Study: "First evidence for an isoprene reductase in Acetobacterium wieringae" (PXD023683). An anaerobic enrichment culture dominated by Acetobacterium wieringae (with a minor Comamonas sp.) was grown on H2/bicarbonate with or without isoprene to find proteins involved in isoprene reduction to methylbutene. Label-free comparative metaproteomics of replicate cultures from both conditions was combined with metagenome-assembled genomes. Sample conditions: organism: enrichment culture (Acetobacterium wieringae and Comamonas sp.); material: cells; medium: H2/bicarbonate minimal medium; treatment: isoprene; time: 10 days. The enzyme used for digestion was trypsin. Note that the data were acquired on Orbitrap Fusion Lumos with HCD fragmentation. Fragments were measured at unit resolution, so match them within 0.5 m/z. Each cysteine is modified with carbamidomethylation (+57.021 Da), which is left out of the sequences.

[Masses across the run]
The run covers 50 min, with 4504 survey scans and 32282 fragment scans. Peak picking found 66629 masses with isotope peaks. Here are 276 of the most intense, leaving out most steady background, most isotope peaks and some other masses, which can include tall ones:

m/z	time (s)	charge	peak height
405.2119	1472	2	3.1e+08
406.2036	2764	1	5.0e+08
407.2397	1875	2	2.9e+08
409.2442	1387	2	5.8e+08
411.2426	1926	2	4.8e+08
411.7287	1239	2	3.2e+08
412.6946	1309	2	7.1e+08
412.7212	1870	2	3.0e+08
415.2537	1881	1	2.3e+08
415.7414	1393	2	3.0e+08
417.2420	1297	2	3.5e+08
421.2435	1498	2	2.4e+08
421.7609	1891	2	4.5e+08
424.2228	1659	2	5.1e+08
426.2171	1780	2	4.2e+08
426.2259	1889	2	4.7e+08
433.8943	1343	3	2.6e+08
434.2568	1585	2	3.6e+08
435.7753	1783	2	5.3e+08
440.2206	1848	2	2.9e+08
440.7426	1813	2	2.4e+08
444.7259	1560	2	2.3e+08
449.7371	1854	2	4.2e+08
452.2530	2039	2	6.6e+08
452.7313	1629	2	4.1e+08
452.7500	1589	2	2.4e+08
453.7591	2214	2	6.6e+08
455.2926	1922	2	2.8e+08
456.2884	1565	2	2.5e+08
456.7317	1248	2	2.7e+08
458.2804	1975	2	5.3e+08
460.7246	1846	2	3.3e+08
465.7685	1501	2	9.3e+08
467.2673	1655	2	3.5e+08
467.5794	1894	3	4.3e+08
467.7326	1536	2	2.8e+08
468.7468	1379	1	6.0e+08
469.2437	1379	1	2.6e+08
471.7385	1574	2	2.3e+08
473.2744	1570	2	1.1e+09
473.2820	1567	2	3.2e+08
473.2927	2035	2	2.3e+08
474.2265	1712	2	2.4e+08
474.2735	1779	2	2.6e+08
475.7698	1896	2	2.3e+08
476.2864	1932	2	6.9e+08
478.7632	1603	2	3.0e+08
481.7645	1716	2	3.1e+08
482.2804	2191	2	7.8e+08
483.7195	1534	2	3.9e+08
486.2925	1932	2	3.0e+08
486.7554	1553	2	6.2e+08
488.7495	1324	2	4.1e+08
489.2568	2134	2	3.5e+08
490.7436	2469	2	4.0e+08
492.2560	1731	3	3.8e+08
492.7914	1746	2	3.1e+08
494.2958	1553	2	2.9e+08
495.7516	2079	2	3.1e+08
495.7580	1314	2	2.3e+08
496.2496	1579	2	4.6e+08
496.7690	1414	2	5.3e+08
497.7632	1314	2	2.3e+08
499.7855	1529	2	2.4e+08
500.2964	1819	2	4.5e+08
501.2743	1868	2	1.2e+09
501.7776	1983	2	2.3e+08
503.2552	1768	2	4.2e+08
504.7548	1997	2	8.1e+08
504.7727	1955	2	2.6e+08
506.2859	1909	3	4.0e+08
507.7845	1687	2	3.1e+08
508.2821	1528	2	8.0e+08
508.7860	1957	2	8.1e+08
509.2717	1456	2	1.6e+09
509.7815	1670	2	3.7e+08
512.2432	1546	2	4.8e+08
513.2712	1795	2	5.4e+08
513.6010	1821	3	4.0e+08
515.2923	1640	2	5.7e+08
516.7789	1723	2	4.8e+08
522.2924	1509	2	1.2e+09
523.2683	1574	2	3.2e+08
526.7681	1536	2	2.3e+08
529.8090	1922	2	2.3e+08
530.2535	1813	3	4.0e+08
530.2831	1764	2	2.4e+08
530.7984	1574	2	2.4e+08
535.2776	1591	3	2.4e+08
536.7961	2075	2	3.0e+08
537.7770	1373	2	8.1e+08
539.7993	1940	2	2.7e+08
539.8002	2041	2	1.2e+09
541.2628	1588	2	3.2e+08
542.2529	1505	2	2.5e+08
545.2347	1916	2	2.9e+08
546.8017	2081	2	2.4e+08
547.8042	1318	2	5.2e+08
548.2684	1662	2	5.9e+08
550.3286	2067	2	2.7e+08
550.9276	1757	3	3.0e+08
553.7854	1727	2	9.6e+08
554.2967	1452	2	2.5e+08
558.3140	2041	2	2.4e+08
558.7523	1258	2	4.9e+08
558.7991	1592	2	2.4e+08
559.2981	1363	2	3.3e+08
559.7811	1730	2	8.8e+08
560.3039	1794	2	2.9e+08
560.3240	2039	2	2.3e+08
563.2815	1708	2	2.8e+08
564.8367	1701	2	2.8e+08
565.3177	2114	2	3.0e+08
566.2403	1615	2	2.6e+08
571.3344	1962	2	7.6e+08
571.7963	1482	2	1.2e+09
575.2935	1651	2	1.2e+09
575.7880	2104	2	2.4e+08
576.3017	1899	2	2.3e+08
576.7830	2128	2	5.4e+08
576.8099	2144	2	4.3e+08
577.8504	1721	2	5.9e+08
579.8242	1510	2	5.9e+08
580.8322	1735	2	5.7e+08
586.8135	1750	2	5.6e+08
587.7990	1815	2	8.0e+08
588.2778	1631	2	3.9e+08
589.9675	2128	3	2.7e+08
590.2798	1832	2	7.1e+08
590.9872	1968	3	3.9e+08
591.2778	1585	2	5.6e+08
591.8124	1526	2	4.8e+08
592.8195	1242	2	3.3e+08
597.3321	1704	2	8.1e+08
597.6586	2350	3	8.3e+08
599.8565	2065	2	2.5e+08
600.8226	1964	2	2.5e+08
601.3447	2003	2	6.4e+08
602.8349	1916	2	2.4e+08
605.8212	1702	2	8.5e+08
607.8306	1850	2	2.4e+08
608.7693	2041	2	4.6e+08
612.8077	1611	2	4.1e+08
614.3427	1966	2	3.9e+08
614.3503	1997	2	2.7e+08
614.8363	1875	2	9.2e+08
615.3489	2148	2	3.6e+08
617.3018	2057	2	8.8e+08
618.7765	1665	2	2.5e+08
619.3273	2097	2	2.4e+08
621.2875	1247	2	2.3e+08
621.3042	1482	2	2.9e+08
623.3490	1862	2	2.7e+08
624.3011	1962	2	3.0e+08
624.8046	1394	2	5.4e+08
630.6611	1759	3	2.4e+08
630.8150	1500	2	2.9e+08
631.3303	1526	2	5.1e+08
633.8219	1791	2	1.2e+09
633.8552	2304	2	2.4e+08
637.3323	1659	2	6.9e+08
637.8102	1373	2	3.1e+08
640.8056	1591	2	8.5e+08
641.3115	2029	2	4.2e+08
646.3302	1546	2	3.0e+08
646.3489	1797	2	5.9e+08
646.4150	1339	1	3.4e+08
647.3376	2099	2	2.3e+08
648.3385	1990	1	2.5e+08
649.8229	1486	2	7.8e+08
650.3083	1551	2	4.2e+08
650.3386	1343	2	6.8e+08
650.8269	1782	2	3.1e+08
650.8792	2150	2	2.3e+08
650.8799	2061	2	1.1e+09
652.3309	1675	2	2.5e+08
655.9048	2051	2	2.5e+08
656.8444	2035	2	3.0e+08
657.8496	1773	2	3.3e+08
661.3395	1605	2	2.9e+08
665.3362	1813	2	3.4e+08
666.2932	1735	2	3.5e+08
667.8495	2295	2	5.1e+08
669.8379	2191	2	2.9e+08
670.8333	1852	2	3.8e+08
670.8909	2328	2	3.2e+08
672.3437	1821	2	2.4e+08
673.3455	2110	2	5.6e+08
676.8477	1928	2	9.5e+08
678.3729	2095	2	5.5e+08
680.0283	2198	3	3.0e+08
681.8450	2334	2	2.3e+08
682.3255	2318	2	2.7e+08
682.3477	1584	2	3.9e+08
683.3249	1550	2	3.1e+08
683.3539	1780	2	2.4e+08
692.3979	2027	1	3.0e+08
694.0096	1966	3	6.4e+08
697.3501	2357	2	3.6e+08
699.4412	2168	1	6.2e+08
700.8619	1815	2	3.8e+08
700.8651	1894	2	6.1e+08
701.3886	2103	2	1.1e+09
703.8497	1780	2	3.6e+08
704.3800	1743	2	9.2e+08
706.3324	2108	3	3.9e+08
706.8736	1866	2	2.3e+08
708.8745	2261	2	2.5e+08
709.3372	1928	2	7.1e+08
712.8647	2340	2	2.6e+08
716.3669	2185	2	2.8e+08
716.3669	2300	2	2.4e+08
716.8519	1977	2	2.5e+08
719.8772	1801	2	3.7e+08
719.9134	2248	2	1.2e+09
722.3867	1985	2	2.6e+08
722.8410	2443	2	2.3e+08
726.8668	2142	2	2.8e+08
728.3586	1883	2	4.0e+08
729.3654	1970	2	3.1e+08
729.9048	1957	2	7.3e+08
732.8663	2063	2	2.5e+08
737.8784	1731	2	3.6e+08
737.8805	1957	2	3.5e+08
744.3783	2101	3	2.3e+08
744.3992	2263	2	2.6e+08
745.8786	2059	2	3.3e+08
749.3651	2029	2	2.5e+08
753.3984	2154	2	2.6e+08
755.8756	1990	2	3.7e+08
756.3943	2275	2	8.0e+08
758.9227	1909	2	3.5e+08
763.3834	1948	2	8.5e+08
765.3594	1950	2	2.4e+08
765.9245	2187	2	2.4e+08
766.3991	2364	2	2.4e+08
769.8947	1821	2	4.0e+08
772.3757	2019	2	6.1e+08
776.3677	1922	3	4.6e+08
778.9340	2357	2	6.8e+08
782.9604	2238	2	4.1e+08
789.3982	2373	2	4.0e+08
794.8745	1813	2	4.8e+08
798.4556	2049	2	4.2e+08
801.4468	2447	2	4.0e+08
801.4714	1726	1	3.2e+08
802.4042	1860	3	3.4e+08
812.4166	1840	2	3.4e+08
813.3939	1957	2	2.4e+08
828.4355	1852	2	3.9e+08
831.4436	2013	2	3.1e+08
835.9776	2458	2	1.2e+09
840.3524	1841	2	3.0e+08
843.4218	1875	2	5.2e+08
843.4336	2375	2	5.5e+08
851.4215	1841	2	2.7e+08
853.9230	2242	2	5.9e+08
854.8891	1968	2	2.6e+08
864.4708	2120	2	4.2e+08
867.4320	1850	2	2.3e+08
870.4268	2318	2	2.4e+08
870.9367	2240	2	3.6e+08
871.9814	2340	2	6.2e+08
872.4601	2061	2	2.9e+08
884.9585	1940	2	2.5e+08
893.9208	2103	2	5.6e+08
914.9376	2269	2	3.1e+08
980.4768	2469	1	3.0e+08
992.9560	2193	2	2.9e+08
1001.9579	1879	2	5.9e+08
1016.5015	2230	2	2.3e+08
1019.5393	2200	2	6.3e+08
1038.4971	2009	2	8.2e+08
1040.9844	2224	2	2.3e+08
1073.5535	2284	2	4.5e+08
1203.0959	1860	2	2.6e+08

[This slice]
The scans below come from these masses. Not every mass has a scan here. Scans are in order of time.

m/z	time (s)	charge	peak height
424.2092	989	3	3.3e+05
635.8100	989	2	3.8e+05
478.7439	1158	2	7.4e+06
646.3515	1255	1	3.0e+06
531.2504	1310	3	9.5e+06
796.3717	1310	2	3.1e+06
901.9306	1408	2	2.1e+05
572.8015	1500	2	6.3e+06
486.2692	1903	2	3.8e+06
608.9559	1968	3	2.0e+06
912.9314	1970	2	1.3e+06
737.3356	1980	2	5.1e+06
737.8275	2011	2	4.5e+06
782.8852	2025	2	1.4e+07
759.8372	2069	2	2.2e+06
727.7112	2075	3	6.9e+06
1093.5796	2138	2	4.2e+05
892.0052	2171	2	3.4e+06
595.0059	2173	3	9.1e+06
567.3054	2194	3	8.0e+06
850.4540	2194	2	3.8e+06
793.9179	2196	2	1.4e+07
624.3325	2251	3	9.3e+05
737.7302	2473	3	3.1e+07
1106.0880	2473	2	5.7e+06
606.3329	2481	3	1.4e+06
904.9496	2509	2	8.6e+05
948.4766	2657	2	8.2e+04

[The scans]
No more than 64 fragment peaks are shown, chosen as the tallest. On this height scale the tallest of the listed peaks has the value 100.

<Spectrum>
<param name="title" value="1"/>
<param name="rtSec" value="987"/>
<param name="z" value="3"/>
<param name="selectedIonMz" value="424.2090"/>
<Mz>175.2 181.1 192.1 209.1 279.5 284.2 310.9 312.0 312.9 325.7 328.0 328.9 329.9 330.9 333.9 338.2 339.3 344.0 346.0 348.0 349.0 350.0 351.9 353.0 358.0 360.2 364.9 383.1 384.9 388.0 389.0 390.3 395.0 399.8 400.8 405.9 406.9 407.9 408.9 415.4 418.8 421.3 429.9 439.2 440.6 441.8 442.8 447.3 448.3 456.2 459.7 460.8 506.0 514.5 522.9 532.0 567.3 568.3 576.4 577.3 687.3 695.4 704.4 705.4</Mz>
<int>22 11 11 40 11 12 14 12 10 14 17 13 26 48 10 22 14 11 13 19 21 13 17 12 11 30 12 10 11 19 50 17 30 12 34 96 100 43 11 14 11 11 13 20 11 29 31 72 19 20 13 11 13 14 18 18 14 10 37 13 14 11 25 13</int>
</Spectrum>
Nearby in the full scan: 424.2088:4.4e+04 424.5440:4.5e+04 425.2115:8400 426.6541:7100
Call: AHETQQESGKR
Match confidence: very strong, 99%
Alternatives: none
Fragment ions: 175.2 -> y1 +R, 360.2 -> y3 +GK, 447.3 -> y4 +S, 576.4 -> y5 +E, 704.4 -> y6 +Q, 532.0 -> y9^2 +ETQ, 400.8 -> y10^3 +H, 209.1 -> b2 +AH, 338.2 -> b3 +E, 439.2 -> b4 +T, 567.3 -> b5 +Q, 284.2 -> b5^2, 695.4 -> b6 +Q, 456.2 -> b8^2 +ES, 181.1 -> a2, 448.3 -> y4 13C, 577.3 -> y5 13C, 705.4 -> y6 13C

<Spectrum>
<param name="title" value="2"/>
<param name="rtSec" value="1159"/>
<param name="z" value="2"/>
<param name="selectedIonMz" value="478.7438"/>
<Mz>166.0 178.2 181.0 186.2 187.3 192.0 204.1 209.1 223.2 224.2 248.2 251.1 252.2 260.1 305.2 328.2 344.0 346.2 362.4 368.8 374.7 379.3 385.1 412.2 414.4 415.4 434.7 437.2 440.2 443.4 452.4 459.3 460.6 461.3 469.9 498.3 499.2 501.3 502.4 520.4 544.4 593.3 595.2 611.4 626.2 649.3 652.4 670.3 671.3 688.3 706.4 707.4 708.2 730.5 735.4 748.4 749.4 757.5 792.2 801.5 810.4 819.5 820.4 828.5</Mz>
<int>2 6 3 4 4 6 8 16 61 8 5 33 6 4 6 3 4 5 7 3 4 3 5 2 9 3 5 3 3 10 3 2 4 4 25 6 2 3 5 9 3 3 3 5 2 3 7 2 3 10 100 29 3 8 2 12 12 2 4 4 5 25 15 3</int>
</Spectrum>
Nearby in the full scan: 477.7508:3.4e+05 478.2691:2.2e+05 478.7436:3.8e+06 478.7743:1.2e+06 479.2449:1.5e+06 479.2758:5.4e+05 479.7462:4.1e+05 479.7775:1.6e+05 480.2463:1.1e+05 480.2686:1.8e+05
Call: HIGEGTGTGK
Match confidence: very strong, 99%
Alternatives: none
Fragment ions: 204.1 -> y2 +GK, 305.2 -> y3 +T, 362.4 -> y4 +G, 520.4 -> y6 +GT, 706.4 -> y8 +GE, 819.5 -> y9 +I, 251.1 -> b2 +HI, 437.2 -> b4 +GE, 652.4 -> b7 +GTG, 810.4 -> b9 +TG, 186.2 -> y2-H2O, 688.3 -> y8-H2O, 801.5 -> y9-H2O, 735.4 -> b8-H2O, 223.2 -> a2, 469.9 -> parent-H2O^2, 707.4 -> y8 13C, 820.4 -> y9 13C

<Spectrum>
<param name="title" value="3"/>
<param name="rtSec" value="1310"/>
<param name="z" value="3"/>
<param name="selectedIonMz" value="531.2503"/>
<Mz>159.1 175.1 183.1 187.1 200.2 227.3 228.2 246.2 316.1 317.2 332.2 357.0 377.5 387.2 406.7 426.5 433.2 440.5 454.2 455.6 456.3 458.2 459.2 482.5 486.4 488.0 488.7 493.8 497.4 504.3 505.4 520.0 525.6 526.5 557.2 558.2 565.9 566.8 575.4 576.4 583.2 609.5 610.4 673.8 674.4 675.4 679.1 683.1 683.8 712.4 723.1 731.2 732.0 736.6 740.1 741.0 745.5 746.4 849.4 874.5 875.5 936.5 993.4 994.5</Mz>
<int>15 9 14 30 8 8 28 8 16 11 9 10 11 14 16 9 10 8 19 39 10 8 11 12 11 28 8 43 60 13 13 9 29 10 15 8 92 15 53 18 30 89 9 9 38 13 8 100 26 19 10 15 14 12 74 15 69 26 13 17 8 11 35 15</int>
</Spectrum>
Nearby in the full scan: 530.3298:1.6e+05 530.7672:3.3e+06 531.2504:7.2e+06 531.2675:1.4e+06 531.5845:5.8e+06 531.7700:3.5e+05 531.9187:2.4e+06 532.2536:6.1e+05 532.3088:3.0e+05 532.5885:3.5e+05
Call: LNFSHGSHEEHAAR
Match confidence: very strong, 99%
Alternatives: none
Fragment ions: 175.1 -> y1 +R, 246.2 -> y2 +A, 317.2 -> y3 +A, 159.1 -> y3^2, 454.2 -> y4 +H, 583.2 -> y5 +E, 712.4 -> y6 +E, 849.4 -> y7 +H, 936.5 -> y8 +S, 993.4 -> y9 +G, 497.4 -> y9^2, 565.9 -> y10^2 +H, 609.5 -> y11^2 +S, 683.1 -> y12^2 +F, 455.6 -> y12^3, 740.1 -> y13^2 +N, 493.8 -> y13^3, 505.4 -> b9^2, 200.2 -> a2, 228.2 -> b2 or y2-H2O, 673.8 -> b12^2 or y12-H2O^2, 994.5 -> y9 13C

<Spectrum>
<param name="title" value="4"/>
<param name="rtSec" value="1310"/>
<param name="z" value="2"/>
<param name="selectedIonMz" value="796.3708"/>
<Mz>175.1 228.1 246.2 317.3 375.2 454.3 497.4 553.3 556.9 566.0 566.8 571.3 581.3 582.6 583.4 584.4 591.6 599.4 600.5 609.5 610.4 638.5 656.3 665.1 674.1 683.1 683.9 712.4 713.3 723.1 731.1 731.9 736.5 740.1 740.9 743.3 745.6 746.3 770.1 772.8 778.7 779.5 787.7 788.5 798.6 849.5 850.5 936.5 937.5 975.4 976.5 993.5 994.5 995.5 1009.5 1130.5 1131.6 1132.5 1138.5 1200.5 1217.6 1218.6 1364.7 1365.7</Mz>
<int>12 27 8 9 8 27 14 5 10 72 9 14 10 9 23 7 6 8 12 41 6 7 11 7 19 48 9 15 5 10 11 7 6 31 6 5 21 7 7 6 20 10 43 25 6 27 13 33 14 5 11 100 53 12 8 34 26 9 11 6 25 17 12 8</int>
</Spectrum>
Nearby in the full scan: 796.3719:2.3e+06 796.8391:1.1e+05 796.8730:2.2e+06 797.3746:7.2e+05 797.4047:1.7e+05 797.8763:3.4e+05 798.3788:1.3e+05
The same neutral mass as scan 3, at another charge and at about the same time. Recurring here: that scan's y7, y8, y9, y9^2, y10^2, y11^2, y12^2 and y13^2.
Call: LNFSHGSHEEHAAR
Match confidence: very strong, 99%
Alternatives: none
Fragment ions: 175.1 -> y1 +R, 246.2 -> y2 +A, 317.3 -> y3 +A, 454.3 -> y4 +H, 583.4 -> y5 +E, 712.4 -> y6 +E, 849.5 -> y7 +H, 936.5 -> y8 +S, 993.5 -> y9 +G, 497.4 -> y9^2, 1130.5 -> y10 +H, 566.0 -> y10^2, 1217.6 -> y11 +S, 609.5 -> y11^2, 1364.7 -> y12 +F, 683.1 -> y12^2, 740.1 -> y13^2 +N, 228.1 -> b2 +LN, 375.2 -> b3 +F, 599.4 -> b5 +SH, 656.3 -> b6 +G, 743.3 -> b7 +S, 1009.5 -> b9 +HE, 1138.5 -> b10 +E, 975.4 -> y9-H2O, 976.5 -> y9-NH3, 556.9 -> y10-H2O^2, 1200.5 -> y11-NH3, 600.5 -> y11-H2O^2, 581.3 -> b5-H2O, 571.3 -> a5, 674.1 -> b12^2 or y12-H2O^2, 787.7 -> parent-H2O^2, 584.4 -> y5 13C, 713.3 -> y6 13C, 850.5 -> y7 13C, 937.5 -> y8 13C, 994.5 -> y9 13C, 1131.6 -> y10 13C, 1218.6 -> y11 13C, 1365.7 -> y12 13C

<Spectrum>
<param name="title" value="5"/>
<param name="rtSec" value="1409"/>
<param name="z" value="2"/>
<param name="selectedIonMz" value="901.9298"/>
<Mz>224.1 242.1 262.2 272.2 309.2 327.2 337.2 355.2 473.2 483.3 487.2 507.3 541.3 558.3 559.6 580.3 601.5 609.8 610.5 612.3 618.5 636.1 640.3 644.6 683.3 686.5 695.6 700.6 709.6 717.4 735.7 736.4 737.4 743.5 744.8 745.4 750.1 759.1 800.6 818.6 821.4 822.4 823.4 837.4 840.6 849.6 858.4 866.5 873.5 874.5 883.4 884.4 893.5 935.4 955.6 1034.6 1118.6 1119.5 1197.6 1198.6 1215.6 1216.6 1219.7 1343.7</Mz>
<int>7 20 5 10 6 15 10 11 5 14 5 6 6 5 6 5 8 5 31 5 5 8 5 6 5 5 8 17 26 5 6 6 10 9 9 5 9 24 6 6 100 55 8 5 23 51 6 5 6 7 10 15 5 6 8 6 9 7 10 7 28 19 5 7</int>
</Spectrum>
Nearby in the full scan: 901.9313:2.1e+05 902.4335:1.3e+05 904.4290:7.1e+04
Call: no confident match

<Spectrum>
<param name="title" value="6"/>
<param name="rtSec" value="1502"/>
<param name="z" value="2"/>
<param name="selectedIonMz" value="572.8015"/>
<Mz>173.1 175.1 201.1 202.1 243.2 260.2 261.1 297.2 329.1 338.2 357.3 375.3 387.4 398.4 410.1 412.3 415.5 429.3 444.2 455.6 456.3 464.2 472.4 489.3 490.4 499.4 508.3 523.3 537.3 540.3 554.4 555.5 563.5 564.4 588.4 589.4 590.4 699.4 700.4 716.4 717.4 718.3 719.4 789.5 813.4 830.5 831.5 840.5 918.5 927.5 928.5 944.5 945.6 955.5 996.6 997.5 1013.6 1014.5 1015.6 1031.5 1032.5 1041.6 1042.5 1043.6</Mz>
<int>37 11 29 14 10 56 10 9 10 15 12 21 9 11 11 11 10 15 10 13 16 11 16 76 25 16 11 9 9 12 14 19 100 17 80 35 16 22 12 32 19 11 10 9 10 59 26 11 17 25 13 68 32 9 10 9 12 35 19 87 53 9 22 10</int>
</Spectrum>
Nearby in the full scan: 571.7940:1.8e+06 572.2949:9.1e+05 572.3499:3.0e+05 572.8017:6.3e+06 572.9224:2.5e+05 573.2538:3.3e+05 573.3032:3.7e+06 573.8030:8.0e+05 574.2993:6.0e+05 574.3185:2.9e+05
Call: LSNNQVNDLK
Match confidence: very strong, 99%
Alternatives: none
Fragment ions: 260.2 -> y2 +LK, 375.3 -> y3 +D, 489.3 -> y4 +N, 588.4 -> y5 +V, 716.4 -> y6 +Q, 830.5 -> y7 +N, 944.5 -> y8 +N, 1031.5 -> y9 +S, 201.1 -> b2 +LS, 429.3 -> b4 +NN, 243.2 -> y2-NH3, 357.3 -> y3-H2O, 699.4 -> y6-NH3, 813.4 -> y7-NH3, 927.5 -> y8-NH3, 1013.6 -> y9-H2O, 1014.5 -> y9-NH3, 297.2 -> b3-H2O, 412.3 -> b4-NH3, 540.3 -> b5-NH3, 173.1 -> a2, 563.5 -> parent-H2O^2, 490.4 -> y4 13C, 589.4 -> y5 13C, 700.4 -> y6-NH3 13C, 717.4 -> y6 13C, 831.5 -> y7 13C, 928.5 -> y8-NH3 13C, 945.6 -> y8 13C, 1015.6 -> y9-NH3 13C, 1032.5 -> y9 13C

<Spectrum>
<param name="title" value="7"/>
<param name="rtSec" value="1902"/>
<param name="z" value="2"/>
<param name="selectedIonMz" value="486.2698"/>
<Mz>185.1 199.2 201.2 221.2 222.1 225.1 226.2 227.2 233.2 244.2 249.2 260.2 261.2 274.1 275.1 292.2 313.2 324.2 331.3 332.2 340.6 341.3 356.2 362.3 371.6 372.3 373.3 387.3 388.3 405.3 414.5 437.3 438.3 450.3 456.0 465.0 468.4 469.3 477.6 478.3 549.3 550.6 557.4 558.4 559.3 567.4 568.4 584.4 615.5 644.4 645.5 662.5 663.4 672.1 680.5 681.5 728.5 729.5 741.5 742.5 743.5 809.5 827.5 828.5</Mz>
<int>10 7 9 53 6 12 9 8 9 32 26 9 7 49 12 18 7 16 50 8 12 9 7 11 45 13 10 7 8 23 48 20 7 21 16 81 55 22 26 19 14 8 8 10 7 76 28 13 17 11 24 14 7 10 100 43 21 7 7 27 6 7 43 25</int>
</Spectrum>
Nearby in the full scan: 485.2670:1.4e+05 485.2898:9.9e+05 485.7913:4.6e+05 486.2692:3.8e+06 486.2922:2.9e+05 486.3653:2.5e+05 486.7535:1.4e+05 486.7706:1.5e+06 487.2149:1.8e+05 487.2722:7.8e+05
Call: [Carbamyl]-TFLVHSPK
Match confidence: moderate, 70%
Alternatives: something unlisted - very weak, 30%
Fragment ions: 244.2 -> y2 +PK, 331.3 -> y3 +S, 468.4 -> y4 +H, 567.4 -> y5 +V, 680.5 -> y6 +L, 827.5 -> y7 +F, 414.5 -> y7^2, 292.2 -> b2 +[Carbamyl]-TF, 405.3 -> b3 +L, 728.5 -> b6 +VHS, 313.2 -> y3-H2O, 450.3 -> y4-H2O, 549.3 -> y5-H2O, 662.5 -> y6-H2O, 809.5 -> y7-H2O, 274.1 -> b2-H2O, 387.3 -> b3-H2O, 469.3 -> y4 13C, 568.4 -> y5 13C, 681.5 -> y6 13C, 729.5 -> b6 13C, 828.5 -> y7 13C

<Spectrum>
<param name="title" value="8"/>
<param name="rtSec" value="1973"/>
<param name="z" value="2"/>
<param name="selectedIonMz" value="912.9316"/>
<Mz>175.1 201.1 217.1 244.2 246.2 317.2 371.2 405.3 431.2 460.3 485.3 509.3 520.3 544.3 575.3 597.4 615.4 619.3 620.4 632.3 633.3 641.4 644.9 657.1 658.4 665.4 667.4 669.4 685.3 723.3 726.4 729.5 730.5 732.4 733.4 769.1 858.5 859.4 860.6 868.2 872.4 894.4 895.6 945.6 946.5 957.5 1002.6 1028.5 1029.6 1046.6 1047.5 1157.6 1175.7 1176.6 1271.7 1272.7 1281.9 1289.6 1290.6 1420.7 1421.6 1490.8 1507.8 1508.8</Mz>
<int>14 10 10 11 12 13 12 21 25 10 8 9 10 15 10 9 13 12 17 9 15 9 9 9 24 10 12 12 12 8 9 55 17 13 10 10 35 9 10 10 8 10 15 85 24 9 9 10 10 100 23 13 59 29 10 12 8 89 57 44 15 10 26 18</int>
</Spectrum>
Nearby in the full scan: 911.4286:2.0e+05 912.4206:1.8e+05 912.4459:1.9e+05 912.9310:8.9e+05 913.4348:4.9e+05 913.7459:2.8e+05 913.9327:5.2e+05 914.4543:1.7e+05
Call: LGFSMNETSEANINAAR
Match confidence: very strong, 99%
Alternatives: none
Fragment ions: 175.1 -> y1 +R, 246.2 -> y2 +A, 317.2 -> y3 +A, 431.2 -> y4 +N, 544.3 -> y5 +I, 658.4 -> y6 +N, 729.5 -> y7 +A, 858.5 -> y8 +E, 945.6 -> y9 +S, 1046.6 -> y10 +T, 1175.7 -> y11 +E, 1289.6 -> y12 +N, 1420.7 -> y13 +M, 1507.8 -> y14 +S, 405.3 -> b4, 641.4 -> y6-NH3, 1157.6 -> y11-H2O, 1271.7 -> y12-H2O, 632.3 -> b6-H2O, 633.3 -> b6-NH3, 1490.8 -> b14-H2O or y14-NH3, 730.5 -> y7 13C, 859.4 -> y8 13C, 946.5 -> y9 13C, 1047.5 -> y10 13C, 1176.6 -> y11 13C, 1290.6 -> y12 13C, 1421.6 -> y13 13C

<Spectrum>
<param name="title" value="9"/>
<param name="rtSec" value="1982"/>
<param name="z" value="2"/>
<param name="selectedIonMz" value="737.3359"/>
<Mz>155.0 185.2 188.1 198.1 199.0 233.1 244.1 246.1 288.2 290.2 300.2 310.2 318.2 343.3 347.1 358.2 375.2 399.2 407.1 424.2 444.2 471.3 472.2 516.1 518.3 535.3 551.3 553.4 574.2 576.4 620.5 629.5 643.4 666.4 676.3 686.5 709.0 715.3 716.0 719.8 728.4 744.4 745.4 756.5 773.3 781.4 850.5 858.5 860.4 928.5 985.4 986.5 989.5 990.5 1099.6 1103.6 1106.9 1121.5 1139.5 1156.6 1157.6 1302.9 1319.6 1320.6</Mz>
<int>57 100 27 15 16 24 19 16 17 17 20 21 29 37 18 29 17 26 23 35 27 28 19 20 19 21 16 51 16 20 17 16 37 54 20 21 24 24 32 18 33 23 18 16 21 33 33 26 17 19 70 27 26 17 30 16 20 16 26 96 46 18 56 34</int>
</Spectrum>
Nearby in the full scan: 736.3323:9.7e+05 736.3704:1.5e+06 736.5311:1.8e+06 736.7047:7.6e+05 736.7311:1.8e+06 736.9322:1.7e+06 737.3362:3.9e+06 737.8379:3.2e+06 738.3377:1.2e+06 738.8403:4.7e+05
Call: GPYGNGFDIENYK
Match confidence: very strong, 99%
Alternatives: none
Fragment ions: 310.2 -> y2 +YK, 424.2 -> y3 +N, 553.4 -> y4 +E, 666.4 -> y5 +I, 781.4 -> y6 +D, 928.5 -> y7 +F, 985.4 -> y8 +G, 1099.6 -> y9 +N, 1156.6 -> y10 +G, 1319.6 -> y11 +Y, 709.0 -> y12^2 +P, 155.0 -> b2 +GP, 318.2 -> b3 +Y, 375.2 -> b4 +G, 535.3 -> y4-H2O, 300.2 -> b3-H2O, 471.3 -> b5-H2O, 676.3 -> b7-NH3, 290.2 -> a3, 518.3 -> a6, 728.4 -> parent-H2O^2, 986.5 -> y8 13C, 1157.6 -> y10 13C, 1320.6 -> y11 13C

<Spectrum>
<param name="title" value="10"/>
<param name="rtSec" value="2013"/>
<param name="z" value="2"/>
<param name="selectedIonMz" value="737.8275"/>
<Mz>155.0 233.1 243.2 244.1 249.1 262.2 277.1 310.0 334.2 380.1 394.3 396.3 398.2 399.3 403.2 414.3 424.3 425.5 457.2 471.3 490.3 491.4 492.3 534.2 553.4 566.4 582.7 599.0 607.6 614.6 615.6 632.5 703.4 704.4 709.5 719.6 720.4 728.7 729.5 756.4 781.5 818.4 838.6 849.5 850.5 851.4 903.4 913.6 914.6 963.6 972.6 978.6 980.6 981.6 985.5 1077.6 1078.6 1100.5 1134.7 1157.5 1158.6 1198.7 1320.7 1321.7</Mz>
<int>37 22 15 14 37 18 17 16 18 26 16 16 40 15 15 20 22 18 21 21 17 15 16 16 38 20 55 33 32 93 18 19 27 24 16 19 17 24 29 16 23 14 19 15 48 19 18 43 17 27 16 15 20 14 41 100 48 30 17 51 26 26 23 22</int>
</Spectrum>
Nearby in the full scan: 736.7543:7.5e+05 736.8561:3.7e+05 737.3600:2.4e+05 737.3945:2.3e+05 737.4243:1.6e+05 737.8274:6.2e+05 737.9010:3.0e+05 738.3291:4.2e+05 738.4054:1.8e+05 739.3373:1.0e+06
Relative to scan 9, this peptide measures about 0.98 Da heavier. The peaks in common include scan 9's b2, y2, y3, y4, y6 and y8.
Call: GPYGN[Deamidated]GFDIENYK
Match confidence: very strong, 99%
Alternatives: none
Fragment ions: 310.0 -> y2 +YK, 424.3 -> y3 +N, 553.4 -> y4 +E, 781.5 -> y6 +DI, 985.5 -> y8 +GF, 1100.5 -> y9 +N[Deamidated], 1157.5 -> y10 +G, 1320.7 -> y11 +Y, 709.5 -> y12^2 +P, 155.0 -> b2 +GP, 490.3 -> b5 +YGN[Deamidated], 728.7 -> parent-H2O^2, 1158.6 -> y10 13C, 1321.7 -> y11 13C

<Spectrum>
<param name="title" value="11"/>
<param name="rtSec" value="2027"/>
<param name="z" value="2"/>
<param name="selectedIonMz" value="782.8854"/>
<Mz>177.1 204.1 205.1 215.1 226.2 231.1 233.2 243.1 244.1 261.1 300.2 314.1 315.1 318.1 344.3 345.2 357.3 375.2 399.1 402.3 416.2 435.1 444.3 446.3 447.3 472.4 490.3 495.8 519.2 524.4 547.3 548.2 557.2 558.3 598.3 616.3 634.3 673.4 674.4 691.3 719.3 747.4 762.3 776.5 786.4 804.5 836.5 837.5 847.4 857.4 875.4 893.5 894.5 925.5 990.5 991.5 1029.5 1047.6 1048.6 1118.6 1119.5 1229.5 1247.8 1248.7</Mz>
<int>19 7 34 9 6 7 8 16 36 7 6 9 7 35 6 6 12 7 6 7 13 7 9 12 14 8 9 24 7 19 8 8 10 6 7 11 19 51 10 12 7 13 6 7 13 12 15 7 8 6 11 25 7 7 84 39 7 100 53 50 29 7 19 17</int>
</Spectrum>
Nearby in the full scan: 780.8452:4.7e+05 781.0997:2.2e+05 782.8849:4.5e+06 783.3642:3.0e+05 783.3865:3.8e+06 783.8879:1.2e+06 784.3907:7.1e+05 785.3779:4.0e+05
Call: GFLEAGPGYGGSDLPK
Match confidence: very strong, 99%
Alternatives: none
Fragment ions: 244.1 -> y2 +PK, 357.3 -> y3 +L, 472.4 -> y4 +D, 616.3 -> y6 +GS, 673.4 -> y7 +G, 836.5 -> y8 +Y, 893.5 -> y9 +G, 990.5 -> y10 +P, 495.8 -> y10^2, 1047.6 -> y11 +G, 524.4 -> y11^2, 1118.6 -> y12 +A, 1247.8 -> y13 +E, 205.1 -> b2 +GF, 318.1 -> b3 +L, 447.3 -> b4 +E, 226.2 -> y2-H2O, 598.3 -> y6-H2O, 875.4 -> y9-H2O, 1029.5 -> y11-H2O, 1229.5 -> y13-H2O, 300.2 -> b3-H2O, 557.2 -> b6-H2O, 177.1 -> a2, 490.3 -> a5, 547.3 -> a6, 674.4 -> y7 13C, 837.5 -> y8 13C, 894.5 -> y9 13C, 991.5 -> y10 13C, 1048.6 -> y11 13C, 1119.5 -> y12 13C, 1248.7 -> y13 13C

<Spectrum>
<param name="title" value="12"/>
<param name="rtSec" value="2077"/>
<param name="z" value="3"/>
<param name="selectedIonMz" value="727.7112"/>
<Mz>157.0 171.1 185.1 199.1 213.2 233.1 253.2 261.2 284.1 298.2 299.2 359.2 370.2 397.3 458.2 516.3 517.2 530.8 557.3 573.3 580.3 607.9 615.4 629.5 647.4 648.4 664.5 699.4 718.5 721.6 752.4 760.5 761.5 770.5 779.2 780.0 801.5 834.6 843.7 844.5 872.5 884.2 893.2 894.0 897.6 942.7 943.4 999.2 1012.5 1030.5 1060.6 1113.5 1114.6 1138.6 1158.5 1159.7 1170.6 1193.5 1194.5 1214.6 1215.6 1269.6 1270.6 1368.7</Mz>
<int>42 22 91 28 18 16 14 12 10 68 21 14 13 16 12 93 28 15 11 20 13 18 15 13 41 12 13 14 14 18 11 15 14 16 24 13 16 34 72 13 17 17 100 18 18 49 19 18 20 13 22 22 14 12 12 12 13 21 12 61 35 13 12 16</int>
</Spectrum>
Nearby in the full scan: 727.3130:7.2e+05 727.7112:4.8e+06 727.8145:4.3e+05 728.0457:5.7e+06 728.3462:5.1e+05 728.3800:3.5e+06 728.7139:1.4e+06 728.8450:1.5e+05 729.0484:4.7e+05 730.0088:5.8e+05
Call: ALIVVEDNITTDHIMPSNAK
Match confidence: very strong, 99%
Alternatives: none
Fragment ions: 516.3 -> y5, 647.4 -> y6 +M, 760.5 -> y7 +I, 897.6 -> y8 +H, 1012.5 -> y9 +D, 1113.5 -> y10 +T, 557.3 -> y10^2, 1214.6 -> y11 +T, 607.9 -> y11^2, 664.5 -> y12^2 +I, 721.6 -> y13^2 +N, 779.2 -> y14^2 +D, 843.7 -> y15^2 +E, 893.2 -> y16^2 +V, 942.7 -> y17^2 +V, 999.2 -> y18^2 +I, 185.1 -> b2 +AL, 298.2 -> b3 +I, 397.3 -> b4 +V, 834.6 -> y15-H2O^2, 157.0 -> a2, 517.2 -> y5 13C, 648.4 -> y6 13C, 1114.6 -> y10 13C, 1215.6 -> y11 13C

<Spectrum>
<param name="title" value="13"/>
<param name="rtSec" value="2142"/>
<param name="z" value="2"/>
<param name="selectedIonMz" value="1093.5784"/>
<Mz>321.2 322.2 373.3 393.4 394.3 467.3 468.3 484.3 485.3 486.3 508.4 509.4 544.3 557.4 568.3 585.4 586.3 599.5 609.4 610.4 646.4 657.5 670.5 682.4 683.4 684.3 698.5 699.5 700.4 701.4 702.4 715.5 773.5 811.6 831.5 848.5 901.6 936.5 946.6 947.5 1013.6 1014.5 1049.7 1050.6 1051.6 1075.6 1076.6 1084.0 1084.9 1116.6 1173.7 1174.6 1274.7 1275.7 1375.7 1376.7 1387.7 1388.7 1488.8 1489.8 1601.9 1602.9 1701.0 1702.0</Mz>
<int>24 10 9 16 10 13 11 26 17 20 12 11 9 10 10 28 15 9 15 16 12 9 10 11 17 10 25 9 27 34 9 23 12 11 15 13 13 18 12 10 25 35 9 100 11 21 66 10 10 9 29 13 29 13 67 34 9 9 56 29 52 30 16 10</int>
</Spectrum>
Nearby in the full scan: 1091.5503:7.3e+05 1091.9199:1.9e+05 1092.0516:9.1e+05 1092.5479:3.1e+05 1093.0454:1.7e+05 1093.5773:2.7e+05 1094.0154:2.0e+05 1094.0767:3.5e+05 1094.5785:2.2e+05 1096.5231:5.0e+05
Call: DKELVIITTGSQGEPMAALGR
Match confidence: very strong, 98%
Alternatives: none
Fragment ions: 715.5 -> y7, 901.6 -> y9 +GE, 1116.6 -> y11 +SQ, 1173.7 -> y12 +G, 1274.7 -> y13 +T, 1375.7 -> y14 +T, 1488.8 -> y15 +I, 1601.9 -> y16 +I, 1701.0 -> y17 +V, 373.3 -> b3 +DKE, 486.3 -> b4 +L, 585.4 -> b5 +V, 698.5 -> b6 +I, 811.6 -> b7 +I, 1013.6 -> b9 +TT, 557.4 -> a5, 670.5 -> a6, 699.5 -> b6 13C, 1174.6 -> y12 13C, 1275.7 -> y13 13C, 1376.7 -> y14 13C, 1489.8 -> y15 13C, 1602.9 -> y16 13C, 1702.0 -> y17 13C

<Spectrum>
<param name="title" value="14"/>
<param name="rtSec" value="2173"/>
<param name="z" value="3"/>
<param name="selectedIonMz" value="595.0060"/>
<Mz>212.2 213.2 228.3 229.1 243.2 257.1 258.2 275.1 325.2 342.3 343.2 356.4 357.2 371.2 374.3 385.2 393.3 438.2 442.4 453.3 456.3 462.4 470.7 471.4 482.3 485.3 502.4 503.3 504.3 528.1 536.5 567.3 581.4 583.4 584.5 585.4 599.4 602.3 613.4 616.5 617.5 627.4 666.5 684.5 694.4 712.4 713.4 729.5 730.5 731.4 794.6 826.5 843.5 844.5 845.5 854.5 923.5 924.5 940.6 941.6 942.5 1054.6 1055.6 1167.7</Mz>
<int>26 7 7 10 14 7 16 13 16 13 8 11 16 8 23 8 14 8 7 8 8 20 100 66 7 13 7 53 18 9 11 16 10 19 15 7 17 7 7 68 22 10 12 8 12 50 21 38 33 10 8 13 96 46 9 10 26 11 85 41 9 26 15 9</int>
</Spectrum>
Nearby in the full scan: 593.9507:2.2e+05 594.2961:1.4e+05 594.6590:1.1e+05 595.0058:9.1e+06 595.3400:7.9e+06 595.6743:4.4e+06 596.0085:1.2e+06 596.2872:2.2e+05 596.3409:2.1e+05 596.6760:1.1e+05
Call: IKEVIEMPNLIEVQK
Match confidence: very strong, 99%
Alternatives: none
Fragment ions: 275.1 -> y2 +QK, 374.3 -> y3 +V, 503.3 -> y4 +E, 616.5 -> y5 +I, 729.5 -> y6 +L, 536.5 -> y9^2 +MPN, 371.2 -> b3 +IKE, 583.4 -> b5 +VI, 712.4 -> b6 +E, 1054.6 -> b9 +MPN, 528.1 -> b9^2, 1167.7 -> b10 +L, 257.1 -> y2-H2O, 258.2 -> y2-NH3, 485.3 -> y4-H2O, 599.4 -> y5-NH3, 453.3 -> b4-NH3, 694.4 -> b6-H2O, 442.4 -> a4, 684.5 -> a6, 357.2 -> y3-NH3 or b6^2, 470.7 -> y8^2 or b8^2, 843.5 -> y7 or b7, 923.5 -> y8-NH3 or b8-NH3, 940.6 -> y8 or b8, 504.3 -> y4 13C, 617.5 -> y5 13C, 713.4 -> b6 13C, 1055.6 -> b9 13C

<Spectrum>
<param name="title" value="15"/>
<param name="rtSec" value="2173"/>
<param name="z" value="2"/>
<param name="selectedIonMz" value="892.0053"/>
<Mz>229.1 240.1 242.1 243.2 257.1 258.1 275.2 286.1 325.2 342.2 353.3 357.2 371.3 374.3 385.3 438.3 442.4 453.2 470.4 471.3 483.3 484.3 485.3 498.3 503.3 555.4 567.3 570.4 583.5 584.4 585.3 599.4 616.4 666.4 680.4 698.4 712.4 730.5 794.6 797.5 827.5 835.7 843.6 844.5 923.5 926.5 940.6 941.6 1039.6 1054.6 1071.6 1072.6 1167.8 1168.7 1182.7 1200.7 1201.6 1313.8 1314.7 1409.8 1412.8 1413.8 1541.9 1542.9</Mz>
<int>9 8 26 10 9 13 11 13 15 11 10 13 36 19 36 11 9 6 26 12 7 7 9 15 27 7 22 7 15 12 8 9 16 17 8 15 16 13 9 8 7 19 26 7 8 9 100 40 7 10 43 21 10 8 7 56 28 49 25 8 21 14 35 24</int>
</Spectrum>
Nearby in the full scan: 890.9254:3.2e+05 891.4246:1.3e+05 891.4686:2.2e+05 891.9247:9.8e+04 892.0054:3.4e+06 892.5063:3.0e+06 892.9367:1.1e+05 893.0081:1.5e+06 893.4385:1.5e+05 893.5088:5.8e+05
Same neutral mass as scan 14, at another charge and at about the same time. Recurring here: that scan's b5, b6, b9, b10, y2, y3, y4 and y5.
Call: IKEVIEMPNLIEVQK
Match confidence: very strong, 99%
Alternatives: none
Fragment ions: 275.2 -> y2 +QK, 374.3 -> y3 +V, 503.3 -> y4 +E, 616.4 -> y5 +I, 843.6 -> y7 +NL, 940.6 -> y8 +P, 1071.6 -> y9 +M, 1200.7 -> y10 +E, 1313.8 -> y11 +I, 1412.8 -> y12 +V, 1541.9 -> y13 +E, 835.7 -> y14^2 +K, 242.1 -> b2 +IK, 371.3 -> b3 +E, 470.4 -> b4 +V, 583.5 -> b5 +I, 712.4 -> b6 +E, 1054.6 -> b9 +MPN, 1167.8 -> b10 +L, 1409.8 -> b12 +IE, 258.1 -> y2-NH3, 357.2 -> y3-NH3, 485.3 -> y4-H2O, 599.4 -> y5-NH3, 1182.7 -> y10-H2O, 353.3 -> b3-H2O, 453.2 -> b4-NH3, 442.4 -> a4, 555.4 -> a5, 844.5 -> y7 13C, 941.6 -> y8 13C, 1072.6 -> y9 13C, 1168.7 -> b10 13C, 1201.6 -> y10 13C, 1314.7 -> y11 13C, 1413.8 -> y12 13C, 1542.9 -> y13 13C

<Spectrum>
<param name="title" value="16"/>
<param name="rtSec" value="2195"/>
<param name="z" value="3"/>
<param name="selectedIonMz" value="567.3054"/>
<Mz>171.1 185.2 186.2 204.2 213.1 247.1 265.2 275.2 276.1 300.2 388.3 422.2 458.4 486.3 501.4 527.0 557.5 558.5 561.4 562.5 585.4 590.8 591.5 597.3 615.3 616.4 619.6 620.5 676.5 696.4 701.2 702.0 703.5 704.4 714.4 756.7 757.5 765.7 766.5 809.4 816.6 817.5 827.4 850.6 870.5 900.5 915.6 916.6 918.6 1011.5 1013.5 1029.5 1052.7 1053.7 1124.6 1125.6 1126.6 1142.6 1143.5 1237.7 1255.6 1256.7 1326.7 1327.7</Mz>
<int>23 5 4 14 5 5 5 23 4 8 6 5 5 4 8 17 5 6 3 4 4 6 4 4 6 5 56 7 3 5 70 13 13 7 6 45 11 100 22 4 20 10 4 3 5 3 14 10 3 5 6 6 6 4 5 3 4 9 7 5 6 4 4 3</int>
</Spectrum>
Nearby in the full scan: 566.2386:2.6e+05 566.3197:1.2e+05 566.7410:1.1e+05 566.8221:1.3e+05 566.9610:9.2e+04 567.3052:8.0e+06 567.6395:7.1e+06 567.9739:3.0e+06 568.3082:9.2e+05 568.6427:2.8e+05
Call: GIEYGGAHVISDLIAGK
Match confidence: very strong, 99%
Alternatives: none
Fragment ions: 204.2 -> y2 +GK, 275.2 -> y3 +A, 388.3 -> y4 +I, 501.4 -> y5 +L, 703.5 -> y7 +SD, 816.6 -> y8 +I, 915.6 -> y9 +V, 458.4 -> y9^2, 1052.7 -> y10 +H, 527.0 -> y10^2, 562.5 -> y11^2 +A, 1237.7 -> y13 +GG, 619.6 -> y13^2, 701.2 -> y14^2 +Y, 765.7 -> y15^2 +E, 171.1 -> b2 +GI, 300.2 -> b3 +E, 756.7 -> y15-H2O^2, 817.5 -> y8 13C, 916.6 -> y9 13C, 1053.7 -> y10 13C

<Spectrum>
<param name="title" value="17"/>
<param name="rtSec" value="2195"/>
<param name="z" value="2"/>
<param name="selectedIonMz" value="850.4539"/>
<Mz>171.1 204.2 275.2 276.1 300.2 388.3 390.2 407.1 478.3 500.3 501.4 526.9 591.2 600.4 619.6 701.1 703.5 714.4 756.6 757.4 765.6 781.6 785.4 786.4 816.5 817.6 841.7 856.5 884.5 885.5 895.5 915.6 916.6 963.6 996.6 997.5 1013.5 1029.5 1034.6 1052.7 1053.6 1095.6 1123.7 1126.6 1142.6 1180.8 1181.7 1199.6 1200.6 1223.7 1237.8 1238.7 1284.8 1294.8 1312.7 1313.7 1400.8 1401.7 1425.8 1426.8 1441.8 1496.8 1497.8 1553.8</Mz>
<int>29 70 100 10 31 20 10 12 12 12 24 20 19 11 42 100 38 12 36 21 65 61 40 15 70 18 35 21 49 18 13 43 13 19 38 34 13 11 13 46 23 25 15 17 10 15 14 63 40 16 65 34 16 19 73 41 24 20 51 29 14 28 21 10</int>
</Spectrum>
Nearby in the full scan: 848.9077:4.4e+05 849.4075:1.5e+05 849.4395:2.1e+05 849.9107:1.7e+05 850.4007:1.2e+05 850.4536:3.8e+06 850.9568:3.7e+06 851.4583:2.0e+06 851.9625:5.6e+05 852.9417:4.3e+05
The same neutral mass as scan 16, at another charge and at about the same time. Shared peaks include that scan's y8, y9, y10, y10^2, y13, y13^2, y14^2 and y15^2.
Call: GIEYGGAHVISDLIAGK
Match confidence: very strong, 99%
Alternatives: none
Fragment ions: 204.2 -> y2 +GK, 275.2 -> y3 +A, 388.3 -> y4 +I, 501.4 -> y5 +L, 703.5 -> y7 +SD, 816.5 -> y8 +I, 915.6 -> y9 +V, 1052.7 -> y10 +H, 526.9 -> y10^2, 1123.7 -> y11 +A, 1180.8 -> y12 +G, 591.2 -> y12^2, 1237.8 -> y13 +G, 619.6 -> y13^2, 1400.8 -> y14 +Y, 701.1 -> y14^2, 765.6 -> y15^2 +E, 171.1 -> b2 +GI, 300.2 -> b3 +E, 785.4 -> b8, 884.5 -> b9 +V, 1199.6 -> b12 +ISD, 600.4 -> b12^2, 1312.7 -> b13 +L, 1425.8 -> b14 +I, 1496.8 -> b15 +A, 1553.8 -> b16 +G, 1034.6 -> y10-H2O, 1294.8 -> b13-H2O, 856.5 -> a9, 1284.8 -> a13, 841.7 -> parent-H2O^2, 786.4 -> b8 13C, 817.6 -> y8 13C, 885.5 -> b9 13C, 916.6 -> y9 13C, 1053.6 -> y10 13C, 1181.7 -> y12 13C, 1200.6 -> b12 13C, 1238.7 -> y13 13C, 1313.7 -> b13 13C, 1401.7 -> y14 13C, 1426.8 -> b14 13C, 1497.8 -> b15 13C

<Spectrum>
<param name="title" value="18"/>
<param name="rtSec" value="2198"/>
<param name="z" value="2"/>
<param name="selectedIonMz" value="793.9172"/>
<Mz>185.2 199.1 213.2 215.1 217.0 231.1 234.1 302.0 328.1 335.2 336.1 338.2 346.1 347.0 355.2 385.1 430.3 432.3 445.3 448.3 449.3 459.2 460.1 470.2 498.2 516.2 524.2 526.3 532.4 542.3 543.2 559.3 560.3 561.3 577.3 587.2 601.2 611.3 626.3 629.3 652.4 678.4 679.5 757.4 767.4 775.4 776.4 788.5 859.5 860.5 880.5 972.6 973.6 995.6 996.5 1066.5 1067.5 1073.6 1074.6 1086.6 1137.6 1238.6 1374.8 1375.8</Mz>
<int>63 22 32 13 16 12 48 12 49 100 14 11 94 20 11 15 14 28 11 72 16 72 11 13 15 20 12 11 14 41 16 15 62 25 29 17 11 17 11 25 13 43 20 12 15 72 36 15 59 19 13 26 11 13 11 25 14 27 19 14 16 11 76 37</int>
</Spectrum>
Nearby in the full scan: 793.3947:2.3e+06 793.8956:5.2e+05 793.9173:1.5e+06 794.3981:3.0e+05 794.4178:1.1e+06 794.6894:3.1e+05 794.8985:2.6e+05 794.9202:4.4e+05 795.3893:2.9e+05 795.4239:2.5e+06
Call: VIGDETLANLEADVK
Match confidence: very strong, 99%
Alternatives: none
Fragment ions: 432.3 -> y4, 788.5 -> y7 +NLE, 859.5 -> y8 +A, 430.3 -> y8^2, 972.6 -> y9 +L, 1073.6 -> y10 +T, 1374.8 -> y13 +GDE, 213.2 -> b2 +VI, 385.1 -> b4 +GD, 1137.6 -> b11-H2O, 185.2 -> a2, 860.5 -> y8 13C, 973.6 -> y9 13C, 1074.6 -> y10 13C, 1375.8 -> y13 13C

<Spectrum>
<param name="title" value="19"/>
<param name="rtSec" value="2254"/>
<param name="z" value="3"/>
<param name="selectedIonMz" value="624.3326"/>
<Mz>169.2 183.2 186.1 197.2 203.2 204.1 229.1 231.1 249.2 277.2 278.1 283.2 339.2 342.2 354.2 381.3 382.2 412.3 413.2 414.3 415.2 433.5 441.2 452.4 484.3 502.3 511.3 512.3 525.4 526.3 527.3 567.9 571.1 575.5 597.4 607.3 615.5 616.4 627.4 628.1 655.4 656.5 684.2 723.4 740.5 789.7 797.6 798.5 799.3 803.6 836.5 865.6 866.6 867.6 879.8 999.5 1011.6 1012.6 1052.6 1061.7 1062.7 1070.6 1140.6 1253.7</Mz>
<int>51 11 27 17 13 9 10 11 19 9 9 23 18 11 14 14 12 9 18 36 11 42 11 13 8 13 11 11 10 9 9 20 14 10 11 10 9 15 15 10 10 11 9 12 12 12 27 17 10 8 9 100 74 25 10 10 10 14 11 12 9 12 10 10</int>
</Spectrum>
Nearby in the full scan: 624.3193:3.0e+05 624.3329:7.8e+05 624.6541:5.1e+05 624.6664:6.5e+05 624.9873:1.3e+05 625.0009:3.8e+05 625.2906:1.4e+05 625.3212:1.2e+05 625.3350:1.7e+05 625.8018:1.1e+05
Call: IYNNILETIGHTPMVR
Match confidence: strong, 90%
Alternatives: none
Fragment ions: 203.2 -> y3^2 +MVR, 502.3 -> y4 +P, 740.5 -> y6 +HT, 797.6 -> y7 +G, 1011.6 -> y9 +TI, 1140.6 -> y10 +E, 571.1 -> y10^2, 381.3 -> y10^3, 1253.7 -> y11 +L, 627.4 -> y11^2, 684.2 -> y12^2 +I, 879.8 -> y15^2 +YNN, 277.2 -> b2 +IY, 249.2 -> a2, 798.5 -> y7 13C

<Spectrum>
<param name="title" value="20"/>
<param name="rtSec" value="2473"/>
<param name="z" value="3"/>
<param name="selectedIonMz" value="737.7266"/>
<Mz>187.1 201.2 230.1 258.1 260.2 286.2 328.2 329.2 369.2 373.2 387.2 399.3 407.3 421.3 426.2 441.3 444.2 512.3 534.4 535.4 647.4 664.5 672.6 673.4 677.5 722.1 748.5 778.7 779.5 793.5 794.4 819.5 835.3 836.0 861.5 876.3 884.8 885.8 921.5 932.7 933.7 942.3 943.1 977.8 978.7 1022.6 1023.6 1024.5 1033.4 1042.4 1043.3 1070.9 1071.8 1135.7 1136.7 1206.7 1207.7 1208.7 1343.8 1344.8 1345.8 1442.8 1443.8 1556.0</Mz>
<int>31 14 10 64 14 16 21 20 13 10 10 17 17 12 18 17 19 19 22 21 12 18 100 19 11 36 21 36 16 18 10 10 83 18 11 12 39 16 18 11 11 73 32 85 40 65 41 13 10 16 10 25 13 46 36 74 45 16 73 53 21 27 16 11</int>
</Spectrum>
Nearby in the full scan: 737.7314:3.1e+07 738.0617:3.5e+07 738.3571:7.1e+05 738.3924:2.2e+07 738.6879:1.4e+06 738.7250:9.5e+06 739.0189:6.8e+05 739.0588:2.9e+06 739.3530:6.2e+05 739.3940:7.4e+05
Call: AGEADVLLVHAITQEEQFIK
Match confidence: very strong, 99%
Alternatives: none
Fragment ions: 260.2 -> y2 +IK, 407.3 -> y3 +F, 535.4 -> y4 +Q, 664.5 -> y5 +E, 793.5 -> y6 +E, 921.5 -> y7 +Q, 1022.6 -> y8 +T, 1135.7 -> y9 +I, 1206.7 -> y10 +A, 1343.8 -> y11 +H, 672.6 -> y11^2, 1442.8 -> y12 +V, 722.1 -> y12^2, 1556.0 -> y13 +L, 778.7 -> y13^2, 835.3 -> y14^2 +L, 884.8 -> y15^2 +V, 942.3 -> y16^2 +D, 977.8 -> y17^2 +A, 1042.4 -> y18^2 +E, 1070.9 -> y19^2 +G, 258.1 -> b3 +AGE, 444.2 -> b5 +AD, 647.4 -> y5-NH3, 426.2 -> b5-H2O, 230.1 -> a3, 1033.4 -> b19^2 or y18-H2O^2, 794.4 -> y6 13C, 1023.6 -> y8 13C, 1136.7 -> y9 13C, 1207.7 -> y10 13C, 1344.8 -> y11 13C, 1443.8 -> y12 13C

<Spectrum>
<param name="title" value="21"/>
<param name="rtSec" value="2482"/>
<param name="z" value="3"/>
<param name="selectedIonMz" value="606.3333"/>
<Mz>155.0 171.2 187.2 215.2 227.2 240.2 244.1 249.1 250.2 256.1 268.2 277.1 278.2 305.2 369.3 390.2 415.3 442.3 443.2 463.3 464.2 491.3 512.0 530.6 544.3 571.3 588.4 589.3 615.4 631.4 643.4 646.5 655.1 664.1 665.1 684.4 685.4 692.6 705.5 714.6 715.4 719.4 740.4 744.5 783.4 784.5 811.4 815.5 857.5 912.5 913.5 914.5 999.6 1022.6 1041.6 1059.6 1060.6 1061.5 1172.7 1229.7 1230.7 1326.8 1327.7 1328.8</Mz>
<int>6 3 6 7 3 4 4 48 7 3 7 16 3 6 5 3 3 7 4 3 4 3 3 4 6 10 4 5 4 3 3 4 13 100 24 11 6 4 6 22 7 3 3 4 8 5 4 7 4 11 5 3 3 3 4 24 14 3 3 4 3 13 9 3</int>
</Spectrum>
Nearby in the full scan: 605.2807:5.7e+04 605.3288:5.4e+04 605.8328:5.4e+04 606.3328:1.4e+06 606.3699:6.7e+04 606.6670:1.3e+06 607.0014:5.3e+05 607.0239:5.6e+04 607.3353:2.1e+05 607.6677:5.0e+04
Call: YIITPGIFEVLEHTGK
Match confidence: very strong, 99%
Alternatives: none
Fragment ions: 305.2 -> y3 +TGK, 442.3 -> y4 +H, 571.3 -> y5 +E, 684.4 -> y6 +L, 783.4 -> y7 +V, 912.5 -> y8 +E, 1059.6 -> y9 +F, 1172.7 -> y10 +I, 1229.7 -> y11 +G, 1326.8 -> y12 +P, 664.1 -> y12^2, 714.6 -> y13^2 +T, 277.1 -> b2 +YI, 390.2 -> b3 +I, 491.3 -> b4 +T, 588.4 -> b5 +P, 1041.6 -> y9-H2O, 655.1 -> y12-H2O^2, 249.1 -> a2, 463.3 -> a4, 784.5 -> y7 13C, 913.5 -> y8 13C, 1060.6 -> y9 13C, 1230.7 -> y11 13C, 1327.7 -> y12 13C

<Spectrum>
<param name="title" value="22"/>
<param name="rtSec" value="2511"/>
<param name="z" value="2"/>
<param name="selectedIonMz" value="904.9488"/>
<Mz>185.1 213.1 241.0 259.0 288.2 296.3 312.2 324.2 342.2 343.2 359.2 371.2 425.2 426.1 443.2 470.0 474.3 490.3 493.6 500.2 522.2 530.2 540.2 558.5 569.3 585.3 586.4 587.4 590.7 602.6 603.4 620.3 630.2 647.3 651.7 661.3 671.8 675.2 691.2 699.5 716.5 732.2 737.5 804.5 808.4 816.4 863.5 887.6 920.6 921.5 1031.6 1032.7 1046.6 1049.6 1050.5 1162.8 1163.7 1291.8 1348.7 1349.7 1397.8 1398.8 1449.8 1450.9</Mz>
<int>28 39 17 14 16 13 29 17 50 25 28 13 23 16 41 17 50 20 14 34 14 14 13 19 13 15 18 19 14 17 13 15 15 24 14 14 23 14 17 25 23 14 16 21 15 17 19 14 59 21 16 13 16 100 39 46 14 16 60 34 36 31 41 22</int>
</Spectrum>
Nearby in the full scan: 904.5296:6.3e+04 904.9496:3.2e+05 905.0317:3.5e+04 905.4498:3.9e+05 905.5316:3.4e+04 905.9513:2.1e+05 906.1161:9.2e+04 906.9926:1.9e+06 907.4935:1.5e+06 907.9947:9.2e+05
Call: [Carbamyl]-NTTTGEIEGFEIDLVK
Match confidence: moderate, 80%
Alternatives: something unlisted - very weak, 20%
Fragment ions: 359.2 -> y3 +LVK, 474.3 -> y4 +D, 587.4 -> y5 +I, 716.5 -> y6 +E, 863.5 -> y7 +F, 920.6 -> y8 +G, 1049.6 -> y9 +E, 1162.8 -> y10 +I, 1291.8 -> y11 +E, 1348.7 -> y12 +G, 1449.8 -> y13 +T, 259.0 -> b2 +[Carbamyl]-NT, 647.3 -> b6, 569.3 -> y5-H2O, 699.5 -> y6-NH3, 1031.6 -> y9-H2O, 241.0 -> b2-H2O, 342.2 -> b3-H2O, 443.2 -> b4-H2O, 500.2 -> b5-H2O, 630.2 -> b6-NH3, 490.3 -> a5, 921.5 -> y8 13C, 1032.7 -> y9-H2O 13C, 1050.5 -> y9 13C, 1163.7 -> y10 13C, 1349.7 -> y12 13C, 1450.9 -> y13 13C

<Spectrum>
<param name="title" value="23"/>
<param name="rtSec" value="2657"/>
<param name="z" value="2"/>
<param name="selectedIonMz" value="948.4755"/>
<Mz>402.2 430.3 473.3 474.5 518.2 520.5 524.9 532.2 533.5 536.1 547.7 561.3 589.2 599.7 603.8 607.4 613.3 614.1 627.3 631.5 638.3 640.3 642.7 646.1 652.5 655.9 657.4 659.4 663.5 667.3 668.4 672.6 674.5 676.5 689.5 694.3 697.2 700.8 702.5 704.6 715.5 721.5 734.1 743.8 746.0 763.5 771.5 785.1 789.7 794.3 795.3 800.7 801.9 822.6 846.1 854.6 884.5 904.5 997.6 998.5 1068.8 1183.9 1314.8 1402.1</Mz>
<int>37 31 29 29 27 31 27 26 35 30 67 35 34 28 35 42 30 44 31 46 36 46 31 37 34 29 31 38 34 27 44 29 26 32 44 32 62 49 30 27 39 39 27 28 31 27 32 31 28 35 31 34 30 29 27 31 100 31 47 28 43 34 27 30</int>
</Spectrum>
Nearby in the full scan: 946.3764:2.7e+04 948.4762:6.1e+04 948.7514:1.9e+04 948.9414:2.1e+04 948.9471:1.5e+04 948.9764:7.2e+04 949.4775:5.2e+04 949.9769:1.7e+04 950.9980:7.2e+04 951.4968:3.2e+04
Call: YEDSSMDALLANLALAAK
Match confidence: very strong, 99%
Alternatives: none
Fragment ions: 402.2 -> y4, 473.3 -> y5 +A, 771.5 -> y8 +ANL, 884.5 -> y9 +L, 997.6 -> y10 +L, 1068.8 -> y11 +A, 1183.9 -> y12 +D, 1314.8 -> y13 +M, 998.5 -> y10 13C

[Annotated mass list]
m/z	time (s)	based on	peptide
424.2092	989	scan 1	AHETQQESGKR
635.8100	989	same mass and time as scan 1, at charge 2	AHETQQESGKR
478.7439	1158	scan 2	HIGEGTGTGK
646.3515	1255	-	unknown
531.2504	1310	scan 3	LNFSHGSHEEHAAR
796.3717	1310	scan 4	LNFSHGSHEEHAAR
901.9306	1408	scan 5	unknown
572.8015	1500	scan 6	LSNNQVNDLK
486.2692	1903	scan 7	[Carbamyl]-TFLVHSPK (uncertain)
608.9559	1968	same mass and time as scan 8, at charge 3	LGFSMNETSEANINAAR
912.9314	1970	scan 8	LGFSMNETSEANINAAR
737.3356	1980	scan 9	GPYGNGFDIENYK
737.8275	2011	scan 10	GPYGN[Deamidated]GFDIENYK
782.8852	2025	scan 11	GFLEAGPGYGGSDLPK
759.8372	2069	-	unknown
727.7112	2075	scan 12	ALIVVEDNITTDHIMPSNAK
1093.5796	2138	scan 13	DKELVIITTGSQGEPMAALGR
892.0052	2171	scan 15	IKEVIEMPNLIEVQK
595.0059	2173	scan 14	IKEVIEMPNLIEVQK
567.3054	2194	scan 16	GIEYGGAHVISDLIAGK
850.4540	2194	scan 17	GIEYGGAHVISDLIAGK
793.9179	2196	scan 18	VIGDETLANLEADVK
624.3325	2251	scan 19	IYNNILETIGHTPMVR
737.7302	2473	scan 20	AGEADVLLVHAITQEEQFIK
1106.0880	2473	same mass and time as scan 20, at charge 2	AGEADVLLVHAITQEEQFIK
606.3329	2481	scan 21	YIITPGIFEVLEHTGK
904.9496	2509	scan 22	[Carbamyl]-NTTTGEIEGFEIDLVK (uncertain)
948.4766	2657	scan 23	YEDSSMDALLANLALAAK